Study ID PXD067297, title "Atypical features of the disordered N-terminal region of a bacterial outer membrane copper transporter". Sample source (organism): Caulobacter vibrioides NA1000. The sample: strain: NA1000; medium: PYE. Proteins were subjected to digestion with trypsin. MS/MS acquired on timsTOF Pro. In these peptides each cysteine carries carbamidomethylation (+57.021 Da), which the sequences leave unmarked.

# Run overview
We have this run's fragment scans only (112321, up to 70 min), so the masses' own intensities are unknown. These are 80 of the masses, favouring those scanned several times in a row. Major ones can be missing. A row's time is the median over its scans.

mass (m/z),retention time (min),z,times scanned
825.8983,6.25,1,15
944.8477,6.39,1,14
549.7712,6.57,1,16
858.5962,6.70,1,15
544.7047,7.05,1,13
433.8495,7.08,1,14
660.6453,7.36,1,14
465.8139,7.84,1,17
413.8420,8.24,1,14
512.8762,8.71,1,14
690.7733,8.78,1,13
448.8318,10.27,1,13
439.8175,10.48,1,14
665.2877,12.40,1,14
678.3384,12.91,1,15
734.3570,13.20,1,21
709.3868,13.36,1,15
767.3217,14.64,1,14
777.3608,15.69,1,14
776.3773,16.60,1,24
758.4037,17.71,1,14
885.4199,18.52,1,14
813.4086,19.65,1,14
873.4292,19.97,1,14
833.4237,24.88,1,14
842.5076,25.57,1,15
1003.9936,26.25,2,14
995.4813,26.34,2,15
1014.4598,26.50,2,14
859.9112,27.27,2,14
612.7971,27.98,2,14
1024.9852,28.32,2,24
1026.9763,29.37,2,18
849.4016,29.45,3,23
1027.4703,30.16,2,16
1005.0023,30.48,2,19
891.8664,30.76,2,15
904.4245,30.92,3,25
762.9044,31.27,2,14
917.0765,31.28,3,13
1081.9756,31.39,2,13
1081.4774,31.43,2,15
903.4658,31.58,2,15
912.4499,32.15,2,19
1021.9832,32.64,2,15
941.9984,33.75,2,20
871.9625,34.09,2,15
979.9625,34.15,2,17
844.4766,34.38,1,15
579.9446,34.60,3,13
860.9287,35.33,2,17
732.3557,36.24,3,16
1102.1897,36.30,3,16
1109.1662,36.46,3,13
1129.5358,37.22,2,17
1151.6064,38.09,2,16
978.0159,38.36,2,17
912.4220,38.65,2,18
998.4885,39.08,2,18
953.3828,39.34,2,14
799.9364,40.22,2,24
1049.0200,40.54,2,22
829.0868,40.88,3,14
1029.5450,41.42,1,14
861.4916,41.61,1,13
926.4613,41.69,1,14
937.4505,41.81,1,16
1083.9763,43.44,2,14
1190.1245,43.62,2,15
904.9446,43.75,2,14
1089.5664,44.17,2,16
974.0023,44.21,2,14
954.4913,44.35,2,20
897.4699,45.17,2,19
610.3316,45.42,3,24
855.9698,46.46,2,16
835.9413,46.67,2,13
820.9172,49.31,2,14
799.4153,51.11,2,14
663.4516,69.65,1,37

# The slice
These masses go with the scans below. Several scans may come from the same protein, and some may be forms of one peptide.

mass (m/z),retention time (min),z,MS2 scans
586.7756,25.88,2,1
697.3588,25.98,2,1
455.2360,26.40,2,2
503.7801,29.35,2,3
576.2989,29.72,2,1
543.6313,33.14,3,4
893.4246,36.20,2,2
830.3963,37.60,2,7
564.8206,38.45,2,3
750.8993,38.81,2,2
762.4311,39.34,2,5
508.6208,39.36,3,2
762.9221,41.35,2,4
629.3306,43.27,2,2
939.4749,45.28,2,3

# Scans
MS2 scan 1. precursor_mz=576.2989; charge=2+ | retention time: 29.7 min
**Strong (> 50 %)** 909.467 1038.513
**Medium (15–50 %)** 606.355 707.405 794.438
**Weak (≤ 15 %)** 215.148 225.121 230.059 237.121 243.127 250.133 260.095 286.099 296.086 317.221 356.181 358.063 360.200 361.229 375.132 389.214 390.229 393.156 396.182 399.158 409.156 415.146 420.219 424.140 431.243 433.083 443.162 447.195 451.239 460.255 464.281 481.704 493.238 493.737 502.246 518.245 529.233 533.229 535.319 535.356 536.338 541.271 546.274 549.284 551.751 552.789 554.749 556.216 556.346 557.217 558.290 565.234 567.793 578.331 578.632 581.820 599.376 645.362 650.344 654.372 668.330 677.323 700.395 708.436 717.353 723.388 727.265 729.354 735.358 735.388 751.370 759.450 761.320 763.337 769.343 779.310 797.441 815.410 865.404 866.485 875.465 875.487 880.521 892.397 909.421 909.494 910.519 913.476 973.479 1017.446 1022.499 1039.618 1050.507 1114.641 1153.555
Candidate peptides: {"IEDSTAAFGLK": "99%"}
From: TonB-dependent outer membrane receptor (CCNA_01738, A0A0H3C848)
Peak labels: 317.221 is y3+, 464.281 is y4+, 535.319 is y5+, 606.355 is y6+, 707.405 is y7+, 794.438 is y8+, 909.467 is y9+, 1038.513 is y10+, 892.397 is b9+, 389.214 is y8-NH3++, 225.121 is b2-H2O+, 567.793 is p-NH3++

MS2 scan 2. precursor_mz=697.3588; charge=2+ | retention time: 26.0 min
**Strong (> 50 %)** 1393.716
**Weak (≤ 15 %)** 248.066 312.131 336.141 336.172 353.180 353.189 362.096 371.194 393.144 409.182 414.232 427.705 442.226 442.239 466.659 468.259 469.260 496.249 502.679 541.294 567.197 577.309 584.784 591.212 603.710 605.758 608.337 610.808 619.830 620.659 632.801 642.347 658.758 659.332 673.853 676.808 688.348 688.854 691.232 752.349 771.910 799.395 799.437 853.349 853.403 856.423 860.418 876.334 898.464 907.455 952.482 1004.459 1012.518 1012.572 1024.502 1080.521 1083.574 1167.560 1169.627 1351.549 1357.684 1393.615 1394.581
Candidate peptides: {"HSSALVNVN(-nh3)GSIGR": "15%", "HSSALVN(-nh3)VNGSIGR": "15%"}
The doubt is over which residue is modified.
From: TonB-dependent outer membrane receptor (CCNA_01738, A0A0H3C848), if the peptide is right
Peak labels for the leading candidate: 799.395 is y8+, 898.464 is y9+, 1169.627 is y12+, 312.131 is b3+, 496.249 is b5+, 619.830 is y13-H2O++, 577.309 is b6-H2O+, 688.348 is p-H2O++, 688.854 is p-NH3++, 1393.716 is p+

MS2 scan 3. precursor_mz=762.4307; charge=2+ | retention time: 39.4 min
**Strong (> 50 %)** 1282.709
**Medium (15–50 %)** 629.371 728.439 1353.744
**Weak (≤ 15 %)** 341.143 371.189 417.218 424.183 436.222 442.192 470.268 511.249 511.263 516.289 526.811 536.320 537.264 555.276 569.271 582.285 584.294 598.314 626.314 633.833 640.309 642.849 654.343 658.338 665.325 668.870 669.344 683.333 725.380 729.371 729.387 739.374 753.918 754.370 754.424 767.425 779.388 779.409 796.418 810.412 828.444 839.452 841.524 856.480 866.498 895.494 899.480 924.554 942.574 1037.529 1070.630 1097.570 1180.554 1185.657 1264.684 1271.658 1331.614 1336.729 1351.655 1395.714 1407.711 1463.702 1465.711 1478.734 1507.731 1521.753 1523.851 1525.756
Candidate peptides: {"GLAPDQTLVLVNGAR": "99%"}
From: TonB-dependent outer membrane receptor (CCNA_01738, A0A0H3C848)
Peak labels: 417.218 is y4+, 516.289 is y5+, 629.371 is y6+, 728.439 is y7+, 841.524 is y8+, 942.574 is y9+, 1070.630 is y10+, 1185.657 is y11+, 1282.709 is y12+, 1353.744 is y13+, 582.285 is b6+, 683.333 is b7+, 796.418 is b8+, 895.494 is b9+, 924.554 is y9-H2O+, 526.811 is y10-H2O++, 1336.729 is y13-NH3+, 668.870 is y13-NH3++, 436.222 is b5-H2O+, 665.325 is b7-H2O+, 779.388 is b8-NH3+, 753.918 is p-NH3++, 1523.851 is p+, 341.143 is int(PDQ), 442.192 is int(PDQT), 555.276 is int(PDQTL), 654.343 is int(PDQTLV)

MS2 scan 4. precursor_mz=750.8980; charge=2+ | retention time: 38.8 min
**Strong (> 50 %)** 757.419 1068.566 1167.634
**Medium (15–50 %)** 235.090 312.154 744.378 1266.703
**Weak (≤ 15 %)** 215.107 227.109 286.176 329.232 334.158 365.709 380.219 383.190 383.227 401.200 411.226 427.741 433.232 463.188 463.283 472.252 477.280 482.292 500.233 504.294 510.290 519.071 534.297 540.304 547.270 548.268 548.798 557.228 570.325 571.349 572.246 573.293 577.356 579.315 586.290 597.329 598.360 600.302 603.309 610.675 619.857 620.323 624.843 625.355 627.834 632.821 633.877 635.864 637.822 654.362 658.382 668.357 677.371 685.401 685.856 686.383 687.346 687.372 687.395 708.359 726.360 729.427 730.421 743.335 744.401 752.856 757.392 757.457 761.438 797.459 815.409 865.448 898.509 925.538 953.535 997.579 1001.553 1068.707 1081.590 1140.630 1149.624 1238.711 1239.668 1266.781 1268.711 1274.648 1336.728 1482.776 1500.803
Candidate peptides: {"SRLDTLAPVDVVSE": "99%"}
From: TonB-dependent outer membrane receptor (CCNA_01738, A0A0H3C848)
Peak labels: 235.090 is y2+, 334.158 is y3+, 433.232 is y4+, 744.378 is y7+, 815.409 is y8+, 472.252 is b4+, 573.293 is b5+, 686.383 is b6+, 757.419 is b7+, 427.741 is b8++, 953.535 is b9+, 477.280 is b9++, 1068.566 is b10+, 1167.634 is b11+, 1266.703 is b12+, 677.371 is b13++, 726.360 is y7-H2O+, 1239.668 is y12-H2O+, 227.109 is b2-NH3+, 1149.624 is b11-H2O+, 624.843 is b12-H2O++, 625.355 is b12-NH3++, 1336.728 is b13-NH3+, 668.357 is b13-H2O++, 329.232 is a3+, 658.382 is a6+, 729.427 is a7+, 1238.711 is a12+, 286.176 is int(TLA), 312.154 is int(PVD), 383.190 is int(APVD), 383.227 is int(TLAP), 401.200 is int(DTLA), 411.226 is int(PVDV), 510.290 is int(PVDVV)

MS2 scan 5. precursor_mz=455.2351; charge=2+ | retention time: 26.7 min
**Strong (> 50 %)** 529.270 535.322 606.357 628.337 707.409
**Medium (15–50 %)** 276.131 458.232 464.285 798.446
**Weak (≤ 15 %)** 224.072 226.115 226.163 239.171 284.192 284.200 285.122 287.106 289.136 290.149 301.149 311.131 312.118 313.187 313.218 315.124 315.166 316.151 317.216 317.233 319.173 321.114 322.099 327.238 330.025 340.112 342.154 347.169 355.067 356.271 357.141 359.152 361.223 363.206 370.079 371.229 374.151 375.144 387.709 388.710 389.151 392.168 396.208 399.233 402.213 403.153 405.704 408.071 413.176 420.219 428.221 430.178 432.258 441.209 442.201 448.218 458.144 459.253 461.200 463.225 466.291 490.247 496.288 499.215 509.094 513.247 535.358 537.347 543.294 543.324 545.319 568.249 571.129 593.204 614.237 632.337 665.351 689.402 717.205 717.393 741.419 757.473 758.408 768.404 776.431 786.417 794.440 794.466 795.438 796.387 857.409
Compared with scan 1, the neutral mass is about 242.13 Da lighter. Shared peaks include that scan's y3+, y4+, y5+, y6+, y7+ and y8+.
Candidate peptides: {"DSTAAFGLK": "99%"}
From: TonB-dependent outer membrane receptor (CCNA_01738, A0A0H3C848)
Peak labels: 317.216 is y3+, 464.285 is y4+, 535.322 is y5+, 606.357 is y6+, 707.409 is y7+, 794.440 is y8+, 375.144 is b4+, 689.402 is y7-H2O+, 776.431 is y8-H2O+, 357.141 is b4-H2O+, 276.131 is int(AFG), 290.149 is int(AAF), 347.169 is int(AAFG)

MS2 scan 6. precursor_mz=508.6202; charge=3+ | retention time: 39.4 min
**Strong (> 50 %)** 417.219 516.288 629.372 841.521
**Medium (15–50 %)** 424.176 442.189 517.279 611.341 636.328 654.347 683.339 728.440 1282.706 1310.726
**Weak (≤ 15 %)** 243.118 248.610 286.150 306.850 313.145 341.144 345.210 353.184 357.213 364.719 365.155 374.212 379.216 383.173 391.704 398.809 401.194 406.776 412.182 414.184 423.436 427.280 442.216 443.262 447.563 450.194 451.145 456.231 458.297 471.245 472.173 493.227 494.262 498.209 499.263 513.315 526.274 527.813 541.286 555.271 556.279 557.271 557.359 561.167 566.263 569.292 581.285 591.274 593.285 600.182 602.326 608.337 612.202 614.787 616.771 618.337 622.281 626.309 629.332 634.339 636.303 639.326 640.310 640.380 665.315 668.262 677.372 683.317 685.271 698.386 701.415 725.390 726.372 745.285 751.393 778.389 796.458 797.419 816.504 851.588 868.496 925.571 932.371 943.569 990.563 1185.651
Same neutral mass as scan 3, in a different charge state and at about the same time. Shared peaks include that scan's b7+, y4+, y5+, y6+, y7+, y8+, y11+ and y12+.
Candidate peptides: {"GLAPDQTLVLVNGAR": "99%"}
From: TonB-dependent outer membrane receptor (CCNA_01738, A0A0H3C848)
Peak labels: 417.219 is y4+, 516.288 is y5+, 629.372 is y6+, 728.440 is y7+, 364.719 is y7++, 841.521 is y8+, 1185.651 is y11+, 1282.706 is y12+, 677.372 is y13++, 683.339 is b7+, 286.150 is y3-NH3+, 499.263 is y5-NH3+, 665.315 is b7-H2O+, 990.563 is b10-H2O+, 341.144 is int(PDQ), 412.182 is int(APDQ), 442.189 is int(PDQT), 555.271 is int(PDQTL), 654.347 is int(PDQTLV)

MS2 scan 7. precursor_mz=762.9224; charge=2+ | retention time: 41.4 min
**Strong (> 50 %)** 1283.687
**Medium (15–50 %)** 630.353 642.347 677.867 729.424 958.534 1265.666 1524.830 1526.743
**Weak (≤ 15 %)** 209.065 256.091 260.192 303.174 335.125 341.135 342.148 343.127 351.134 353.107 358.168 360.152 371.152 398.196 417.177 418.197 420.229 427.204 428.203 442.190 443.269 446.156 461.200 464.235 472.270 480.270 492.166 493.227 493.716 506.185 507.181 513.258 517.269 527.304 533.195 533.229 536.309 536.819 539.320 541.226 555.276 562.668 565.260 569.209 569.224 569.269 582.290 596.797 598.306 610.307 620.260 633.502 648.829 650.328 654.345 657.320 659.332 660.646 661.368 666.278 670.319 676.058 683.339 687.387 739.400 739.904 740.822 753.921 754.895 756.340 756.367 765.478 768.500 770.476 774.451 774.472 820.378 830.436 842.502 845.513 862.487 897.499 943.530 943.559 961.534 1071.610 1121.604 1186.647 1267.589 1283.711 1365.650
Relative to scan 3, the neutral mass is about 0.98 Da heavier. The peaks in common include that scan's b6+ and b7+. Shifted by that mass: that scan's y4+ to 418.197, y5+ to 517.269, y6+ to 630.353, y7+ to 729.424, y8+ to 842.502.
Candidate peptides: {"GLAPDQTLVLVN(deam)GAR": "98%"}
From: TonB-dependent outer membrane receptor (CCNA_01738, A0A0H3C848)
Peak labels: 303.174 is y3+, 418.197 is y4+, 517.269 is y5+, 630.353 is y6+, 729.424 is y7+, 842.502 is y8+, 943.559 is y9+, 1071.610 is y10+, 536.309 is y10++, 1186.647 is y11+, 1283.687 is y12+, 642.347 is y12++, 677.867 is y13++, 582.290 is b6+, 683.339 is b7+, 527.304 is y10-H2O++, 1265.666 is y12-H2O+, 565.260 is b6-NH3+, 753.921 is p-H2O++, 1524.830 is p+, 442.190 is int(PDQT), 555.276 is int(PDQTL), 654.345 is int(PDQTLV)

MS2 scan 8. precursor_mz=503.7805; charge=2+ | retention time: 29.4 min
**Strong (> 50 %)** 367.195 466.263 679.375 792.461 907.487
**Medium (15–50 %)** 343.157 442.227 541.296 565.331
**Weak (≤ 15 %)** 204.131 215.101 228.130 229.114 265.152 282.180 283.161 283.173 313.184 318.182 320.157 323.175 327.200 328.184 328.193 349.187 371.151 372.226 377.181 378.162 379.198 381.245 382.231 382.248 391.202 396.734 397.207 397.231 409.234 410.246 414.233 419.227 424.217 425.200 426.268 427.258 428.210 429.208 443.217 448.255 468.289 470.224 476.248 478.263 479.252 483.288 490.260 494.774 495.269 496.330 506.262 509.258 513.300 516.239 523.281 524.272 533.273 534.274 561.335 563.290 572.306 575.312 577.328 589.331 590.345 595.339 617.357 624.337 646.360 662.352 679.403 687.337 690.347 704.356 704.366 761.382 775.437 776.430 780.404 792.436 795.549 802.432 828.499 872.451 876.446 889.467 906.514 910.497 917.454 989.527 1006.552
Candidate peptides: {"VDLNVVYGK": "99%"}
From: TonB-dependent outer membrane receptor (CCNA_01738, A0A0H3C848)
Peak labels: 204.131 is y2+, 367.195 is y3+, 466.263 is y4+, 565.331 is y5+, 283.173 is y5++, 679.375 is y6+, 792.461 is y7+, 396.734 is y7++, 907.487 is y8+, 215.101 is b2+, 328.184 is b3+, 442.227 is b4+, 541.296 is b5+, 349.187 is y3-H2O+, 448.255 is y4-H2O+, 662.352 is y6-NH3+, 775.437 is y7-NH3+, 889.467 is y8-H2O+, 424.217 is b4-H2O+, 425.200 is b4-NH3+, 523.281 is b5-H2O+, 524.272 is b5-NH3+, 414.233 is a4+, 513.300 is a5+, 494.774 is p-H2O++, 495.269 is p-NH3++, 1006.552 is p+, 313.184 is int(NVV), 320.157 is int(VYG), 327.200 is int(LNV), 343.157 is int(DLN), 419.227 is int(VVYG), 426.268 is int(LNVV), 476.248 is int(NVVY)

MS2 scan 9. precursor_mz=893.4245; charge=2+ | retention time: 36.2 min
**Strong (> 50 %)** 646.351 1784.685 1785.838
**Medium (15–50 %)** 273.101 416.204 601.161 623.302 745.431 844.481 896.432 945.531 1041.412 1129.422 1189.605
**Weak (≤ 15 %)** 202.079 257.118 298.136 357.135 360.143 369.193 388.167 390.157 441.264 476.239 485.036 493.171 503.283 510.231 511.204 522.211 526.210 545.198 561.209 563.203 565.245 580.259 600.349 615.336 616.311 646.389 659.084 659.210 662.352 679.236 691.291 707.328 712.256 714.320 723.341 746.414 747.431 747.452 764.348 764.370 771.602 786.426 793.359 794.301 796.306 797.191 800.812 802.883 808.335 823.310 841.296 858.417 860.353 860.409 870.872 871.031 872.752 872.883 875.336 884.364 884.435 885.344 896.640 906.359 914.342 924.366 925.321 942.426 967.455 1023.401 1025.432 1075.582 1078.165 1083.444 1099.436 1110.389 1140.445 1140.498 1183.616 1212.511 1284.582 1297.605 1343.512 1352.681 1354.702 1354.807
Candidate peptides: {"SGGMTYDQ(deam)TVVGLDVSR": "99%"}
From: TonB-dependent outer membrane receptor (CCNA_01738, A0A0H3C848)
Peak labels: 476.239 is y4+, 646.351 is y6+, 745.431 is y7+, 844.481 is y8+, 945.531 is y9+, 1189.605 is y11+, 1352.681 is y12+, 202.079 is b3+, 712.256 is b7+, 841.296 is b8+, 1041.412 is b10+, 1140.498 is b11+, 925.321 is b9-NH3+, 1023.401 is b10-H2O+

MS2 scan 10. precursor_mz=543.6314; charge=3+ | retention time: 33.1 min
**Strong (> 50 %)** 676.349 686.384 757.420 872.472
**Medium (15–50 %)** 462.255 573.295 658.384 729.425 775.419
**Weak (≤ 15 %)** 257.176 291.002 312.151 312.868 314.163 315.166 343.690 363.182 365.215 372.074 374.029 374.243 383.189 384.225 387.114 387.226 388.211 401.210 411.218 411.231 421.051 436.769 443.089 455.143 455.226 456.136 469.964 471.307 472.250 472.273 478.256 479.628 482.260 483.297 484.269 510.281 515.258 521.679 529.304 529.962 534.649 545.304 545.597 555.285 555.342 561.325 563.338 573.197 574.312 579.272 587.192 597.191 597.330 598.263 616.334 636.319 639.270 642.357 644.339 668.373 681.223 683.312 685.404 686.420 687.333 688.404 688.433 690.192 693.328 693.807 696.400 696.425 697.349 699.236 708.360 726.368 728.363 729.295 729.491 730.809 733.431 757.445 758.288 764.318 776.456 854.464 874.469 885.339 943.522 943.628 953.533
Compared with scan 4, the neutral mass is about 128.09 Da heavier. Shared peaks include scan 4's b4+, b5+, b6+, b7+ and b9+. Shifted by that mass: that scan's y2+ to 363.182 (y3+ here), y3+ to 462.255 (y4+ here), y4+ to 561.325 (y5+ here), y7+ to 872.472 (y8+ here).
Candidate peptides: {"SRLDTLAPVDVVSEK": "99%"}
From: TonB-dependent outer membrane receptor (CCNA_01738, A0A0H3C848)
Peak labels: 363.182 is y3+, 462.255 is y4+, 561.325 is y5+, 676.349 is y6+, 775.419 is y7+, 388.211 is y7++, 872.472 is y8+, 943.522 is y9+, 472.250 is b4+, 573.295 is b5+, 686.384 is b6+, 343.690 is b6++, 757.420 is b7+, 854.464 is b8+, 953.533 is b9+, 455.226 is b4-NH3+, 555.285 is b5-H2O+, 668.373 is b6-H2O+, 545.304 is a5+, 658.384 is a6+, 729.425 is a7+, 383.189 is int(APVD)

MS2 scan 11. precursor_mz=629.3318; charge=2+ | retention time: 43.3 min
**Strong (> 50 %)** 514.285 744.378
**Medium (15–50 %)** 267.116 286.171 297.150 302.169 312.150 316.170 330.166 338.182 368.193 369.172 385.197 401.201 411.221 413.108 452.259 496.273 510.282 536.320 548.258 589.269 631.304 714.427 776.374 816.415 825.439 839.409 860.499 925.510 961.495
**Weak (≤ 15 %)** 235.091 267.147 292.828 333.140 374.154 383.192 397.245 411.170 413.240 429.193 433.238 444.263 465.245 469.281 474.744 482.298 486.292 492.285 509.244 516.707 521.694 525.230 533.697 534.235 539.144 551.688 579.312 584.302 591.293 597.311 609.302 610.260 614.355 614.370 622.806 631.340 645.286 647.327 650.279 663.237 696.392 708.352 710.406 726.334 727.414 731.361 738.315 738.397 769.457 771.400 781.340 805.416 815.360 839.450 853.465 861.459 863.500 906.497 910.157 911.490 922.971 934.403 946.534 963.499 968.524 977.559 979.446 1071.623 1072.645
Relative to scan 4, this peptide measures about 243.13 Da lighter. The peaks in common include that scan's y2+ and y7+. Moved by the same mass: scan 4's b5+ to 330.166 (b3+ here), b7+ to 514.285 (b5+ here), b9+ to 710.406 (b7+ here), b10+ to 825.439 (b8+ here).
Candidate peptides: {"LDTLAPVDVVSE": "95%"}
From: TonB-dependent outer membrane receptor (CCNA_01738, A0A0H3C848)
Peak labels: 235.091 is y2+, 548.258 is y5+, 647.327 is y6+, 744.378 is y7+, 330.166 is b3+, 514.285 is b5+, 710.406 is b7+, 825.439 is b8+, 312.150 is b3-H2O+, 496.273 is b5-H2O+, 906.497 is b9-H2O+, 302.169 is a3+, 486.292 is a5+, 383.192 is int(APVD), 401.201 is int(DTLA), 411.221 is int(PVDV), 413.240 is int(VDVV)

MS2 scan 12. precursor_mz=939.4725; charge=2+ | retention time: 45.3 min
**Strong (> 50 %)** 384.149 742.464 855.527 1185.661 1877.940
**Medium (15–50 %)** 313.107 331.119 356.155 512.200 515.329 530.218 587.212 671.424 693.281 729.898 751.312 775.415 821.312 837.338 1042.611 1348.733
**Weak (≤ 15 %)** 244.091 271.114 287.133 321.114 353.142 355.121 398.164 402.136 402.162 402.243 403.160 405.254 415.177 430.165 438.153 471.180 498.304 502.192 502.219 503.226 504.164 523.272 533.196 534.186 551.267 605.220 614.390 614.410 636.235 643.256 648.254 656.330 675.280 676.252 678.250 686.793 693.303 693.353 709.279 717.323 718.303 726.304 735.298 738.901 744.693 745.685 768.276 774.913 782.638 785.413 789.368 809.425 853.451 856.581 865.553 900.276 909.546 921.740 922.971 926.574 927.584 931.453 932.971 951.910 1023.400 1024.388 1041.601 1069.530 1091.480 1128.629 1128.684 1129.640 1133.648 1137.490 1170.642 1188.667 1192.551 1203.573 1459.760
Candidate peptides: {"DGASAQYGSDAIAGVINLR": "99%"}
From: TonB-dependent outer membrane receptor (CCNA_01738, A0A0H3C848)
Peak labels: 402.243 is y3+, 515.329 is y4+, 614.390 is y5+, 671.424 is y6+, 742.464 is y7+, 855.527 is y8+, 926.574 is y9+, 1041.601 is y10+, 1128.629 is y11+, 1185.661 is y12+, 1348.733 is y13+, 738.901 is y14++, 853.451 is y17++, 244.091 is b3+, 331.119 is b4+, 402.162 is b5+, 530.218 is b6+, 693.281 is b7+, 837.338 is b9+, 1023.400 is b11+, 498.304 is y4-NH3+, 909.546 is y9-NH3+, 1459.760 is y14-NH3+, 729.898 is y14-H2O++, 809.425 is y16-NH3++, 384.149 is b5-H2O+, 512.200 is b6-H2O+, 675.280 is b7-H2O+, 676.252 is b7-NH3+, 1877.940 is p+, 287.133 is int(SAQ), 1042.611 is y10+ isotope

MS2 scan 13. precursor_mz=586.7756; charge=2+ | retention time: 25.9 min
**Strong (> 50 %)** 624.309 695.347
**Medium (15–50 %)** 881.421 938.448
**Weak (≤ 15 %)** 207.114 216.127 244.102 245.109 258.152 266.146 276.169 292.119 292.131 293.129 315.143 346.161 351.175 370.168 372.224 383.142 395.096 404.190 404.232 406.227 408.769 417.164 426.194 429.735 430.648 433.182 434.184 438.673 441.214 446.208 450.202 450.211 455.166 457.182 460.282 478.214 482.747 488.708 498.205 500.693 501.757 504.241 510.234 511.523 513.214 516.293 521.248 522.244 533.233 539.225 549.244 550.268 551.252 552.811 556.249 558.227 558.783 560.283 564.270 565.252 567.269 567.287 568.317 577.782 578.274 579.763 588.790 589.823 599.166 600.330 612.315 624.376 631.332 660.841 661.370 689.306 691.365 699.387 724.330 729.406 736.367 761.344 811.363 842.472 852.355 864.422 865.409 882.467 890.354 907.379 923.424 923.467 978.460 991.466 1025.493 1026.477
Candidate peptides: {"AYGWAGYQTR": "99%"}
From: TonB-dependent outer membrane receptor (CCNA_01738, A0A0H3C848)
Peak labels: 276.169 is y2+, 404.232 is y3+, 567.287 is y4+, 624.309 is y5+, 695.347 is y6+, 881.421 is y7+, 441.214 is y7++, 938.448 is y8+, 551.252 is y9++, 292.131 is b3+, 478.214 is b4+, 549.244 is b5+, 258.152 is y2-H2O+, 550.268 is y4-NH3+, 207.114 is a2+, 450.211 is a4+, 521.248 is a5+, 577.782 is p-H2O++, 578.274 is p-NH3++, 315.143 is int(GWA)

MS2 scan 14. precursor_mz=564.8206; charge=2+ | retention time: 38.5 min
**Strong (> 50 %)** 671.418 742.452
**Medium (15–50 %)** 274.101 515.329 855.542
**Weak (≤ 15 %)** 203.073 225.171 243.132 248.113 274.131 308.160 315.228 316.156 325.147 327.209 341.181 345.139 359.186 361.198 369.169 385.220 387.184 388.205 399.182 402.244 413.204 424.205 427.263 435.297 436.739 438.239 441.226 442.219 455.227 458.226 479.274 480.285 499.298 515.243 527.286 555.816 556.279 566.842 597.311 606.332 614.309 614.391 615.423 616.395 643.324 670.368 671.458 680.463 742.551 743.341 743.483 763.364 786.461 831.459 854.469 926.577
Relative to scan 12, the neutral mass is about 749.30 Da lighter. Shared peaks include scan 12's y3+, y4+, y5+, y6+, y7+, y8+ and y9+. Shifted by that mass: scan 12's b11+ to 274.101 (b3+ here).
Candidate peptides: {"SDAIAGVINLR": "99%"}
From: TonB-dependent outer membrane receptor (CCNA_01738, A0A0H3C848)
Peak labels: 402.244 is y3+, 515.329 is y4+, 614.391 is y5+, 671.418 is y6+, 742.452 is y7+, 855.542 is y8+, 926.577 is y9+, 274.101 is b3+, 387.184 is b4+, 458.226 is b5+, 515.243 is b6+, 614.309 is b7+, 385.220 is y3-NH3+, 369.169 is b4-H2O+, 555.816 is p-H2O++

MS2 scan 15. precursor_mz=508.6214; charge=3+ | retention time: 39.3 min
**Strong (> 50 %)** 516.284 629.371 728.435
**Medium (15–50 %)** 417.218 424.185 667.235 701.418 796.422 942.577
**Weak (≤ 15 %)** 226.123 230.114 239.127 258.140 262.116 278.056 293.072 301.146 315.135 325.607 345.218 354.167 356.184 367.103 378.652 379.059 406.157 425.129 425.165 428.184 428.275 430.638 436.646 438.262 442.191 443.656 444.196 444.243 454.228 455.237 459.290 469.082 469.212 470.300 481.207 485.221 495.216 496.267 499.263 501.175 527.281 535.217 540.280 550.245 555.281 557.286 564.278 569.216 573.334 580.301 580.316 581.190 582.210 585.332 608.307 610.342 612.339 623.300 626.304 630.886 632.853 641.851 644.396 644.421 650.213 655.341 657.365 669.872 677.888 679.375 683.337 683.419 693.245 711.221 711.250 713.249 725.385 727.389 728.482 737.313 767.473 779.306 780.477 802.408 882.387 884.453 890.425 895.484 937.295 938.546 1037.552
Same precursor as scan 6 and at about the same time. Shared peaks include that scan's b7+, y4+, y5+, y6+ and y7+.
Candidate peptides: {"GLAPDQTLVLVNGAR": "99%"}
From: TonB-dependent outer membrane receptor (CCNA_01738, A0A0H3C848)
Peak labels: 417.218 is y4+, 516.284 is y5+, 629.371 is y6+, 728.435 is y7+, 942.577 is y9+, 641.851 is y12++, 454.228 is b5+, 683.337 is b7+, 796.422 is b8+, 895.484 is b9+, 499.263 is y5-NH3+, 612.339 is y6-NH3+, 632.853 is y12-H2O++, 564.278 is b6-H2O+, 655.341 is a7+, 442.191 is int(PDQT)

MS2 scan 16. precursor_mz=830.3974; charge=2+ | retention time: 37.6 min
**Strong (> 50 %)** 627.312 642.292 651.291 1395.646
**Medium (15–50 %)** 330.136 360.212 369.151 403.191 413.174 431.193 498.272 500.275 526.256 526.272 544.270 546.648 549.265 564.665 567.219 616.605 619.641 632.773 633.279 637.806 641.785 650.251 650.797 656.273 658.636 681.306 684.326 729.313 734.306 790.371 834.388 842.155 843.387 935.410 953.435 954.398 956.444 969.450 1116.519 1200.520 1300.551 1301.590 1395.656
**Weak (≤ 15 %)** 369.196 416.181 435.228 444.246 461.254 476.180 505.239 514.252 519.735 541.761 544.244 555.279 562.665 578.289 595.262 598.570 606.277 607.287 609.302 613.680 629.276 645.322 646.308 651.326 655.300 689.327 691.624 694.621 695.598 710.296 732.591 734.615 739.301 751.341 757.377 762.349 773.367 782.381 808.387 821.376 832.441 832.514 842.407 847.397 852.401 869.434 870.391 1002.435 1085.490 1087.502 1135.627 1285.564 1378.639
Candidate peptides: {"SGGGATITYGGYNTLVE": "99%"}
From: TonB-dependent outer membrane receptor (CCNA_01738, A0A0H3C848)
Peak labels: 360.212 is y3+, 461.254 is y4+, 852.401 is y8+, 1116.519 is y10+, 330.136 is b5+, 431.193 is b6+, 544.270 is b7+, 645.322 is b8+, 808.387 is b9+, 1085.490 is b12+, 834.388 is y8-H2O+, 413.174 is b6-H2O+, 526.256 is b7-H2O+, 627.312 is b8-H2O+, 790.371 is b9-H2O+, 847.397 is b10-H2O+, 1395.656 is b15-H2O+, 403.191 is a6+, 821.376 is p-H2O++

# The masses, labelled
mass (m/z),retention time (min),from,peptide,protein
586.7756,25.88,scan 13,AYGWAGYQTR,TonB-dependent outer membrane receptor (A0A0H3C848)
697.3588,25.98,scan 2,HSSALVNVN(-nh3)GSIGR (only a guess),"TonB-dependent outer membrane receptor (A0A0H3C848), if the peptide is right"
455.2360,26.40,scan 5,DSTAAFGLK,TonB-dependent outer membrane receptor (A0A0H3C848)
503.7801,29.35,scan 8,VDLNVVYGK,TonB-dependent outer membrane receptor (A0A0H3C848)
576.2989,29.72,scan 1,IEDSTAAFGLK,TonB-dependent outer membrane receptor (A0A0H3C848)
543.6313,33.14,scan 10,SRLDTLAPVDVVSEK,TonB-dependent outer membrane receptor (A0A0H3C848)
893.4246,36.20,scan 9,SGGMTYDQ(deam)TVVGLDVSR,TonB-dependent outer membrane receptor (A0A0H3C848)
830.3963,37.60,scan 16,SGGGATITYGGYNTLVE,TonB-dependent outer membrane receptor (A0A0H3C848)
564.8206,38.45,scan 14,SDAIAGVINLR,TonB-dependent outer membrane receptor (A0A0H3C848)
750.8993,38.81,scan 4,SRLDTLAPVDVVSE,TonB-dependent outer membrane receptor (A0A0H3C848)
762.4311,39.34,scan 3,GLAPDQTLVLVNGAR,TonB-dependent outer membrane receptor (A0A0H3C848)
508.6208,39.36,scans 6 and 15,GLAPDQTLVLVNGAR,TonB-dependent outer membrane receptor (A0A0H3C848)
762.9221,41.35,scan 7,GLAPDQTLVLVN(deam)GAR,TonB-dependent outer membrane receptor (A0A0H3C848)
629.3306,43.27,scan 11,LDTLAPVDVVSE,TonB-dependent outer membrane receptor (A0A0H3C848)
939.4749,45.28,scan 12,DGASAQYGSDAIAGVINLR,TonB-dependent outer membrane receptor (A0A0H3C848)

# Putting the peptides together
- Scans 1, 3, 4, 5, 6, 7, 8, 9, 10, 11, 12, 13, 14, 15 and 16: 12 peptides of TonB-dependent outer membrane receptor (CCNA_01738, A0A0H3C848). These scans cover residues 47-61, 103-117, 155-173, 179-195, 281-290, 325-335, 343-351 and 376-392 of its 809 residues. Scan 2 may belong here too.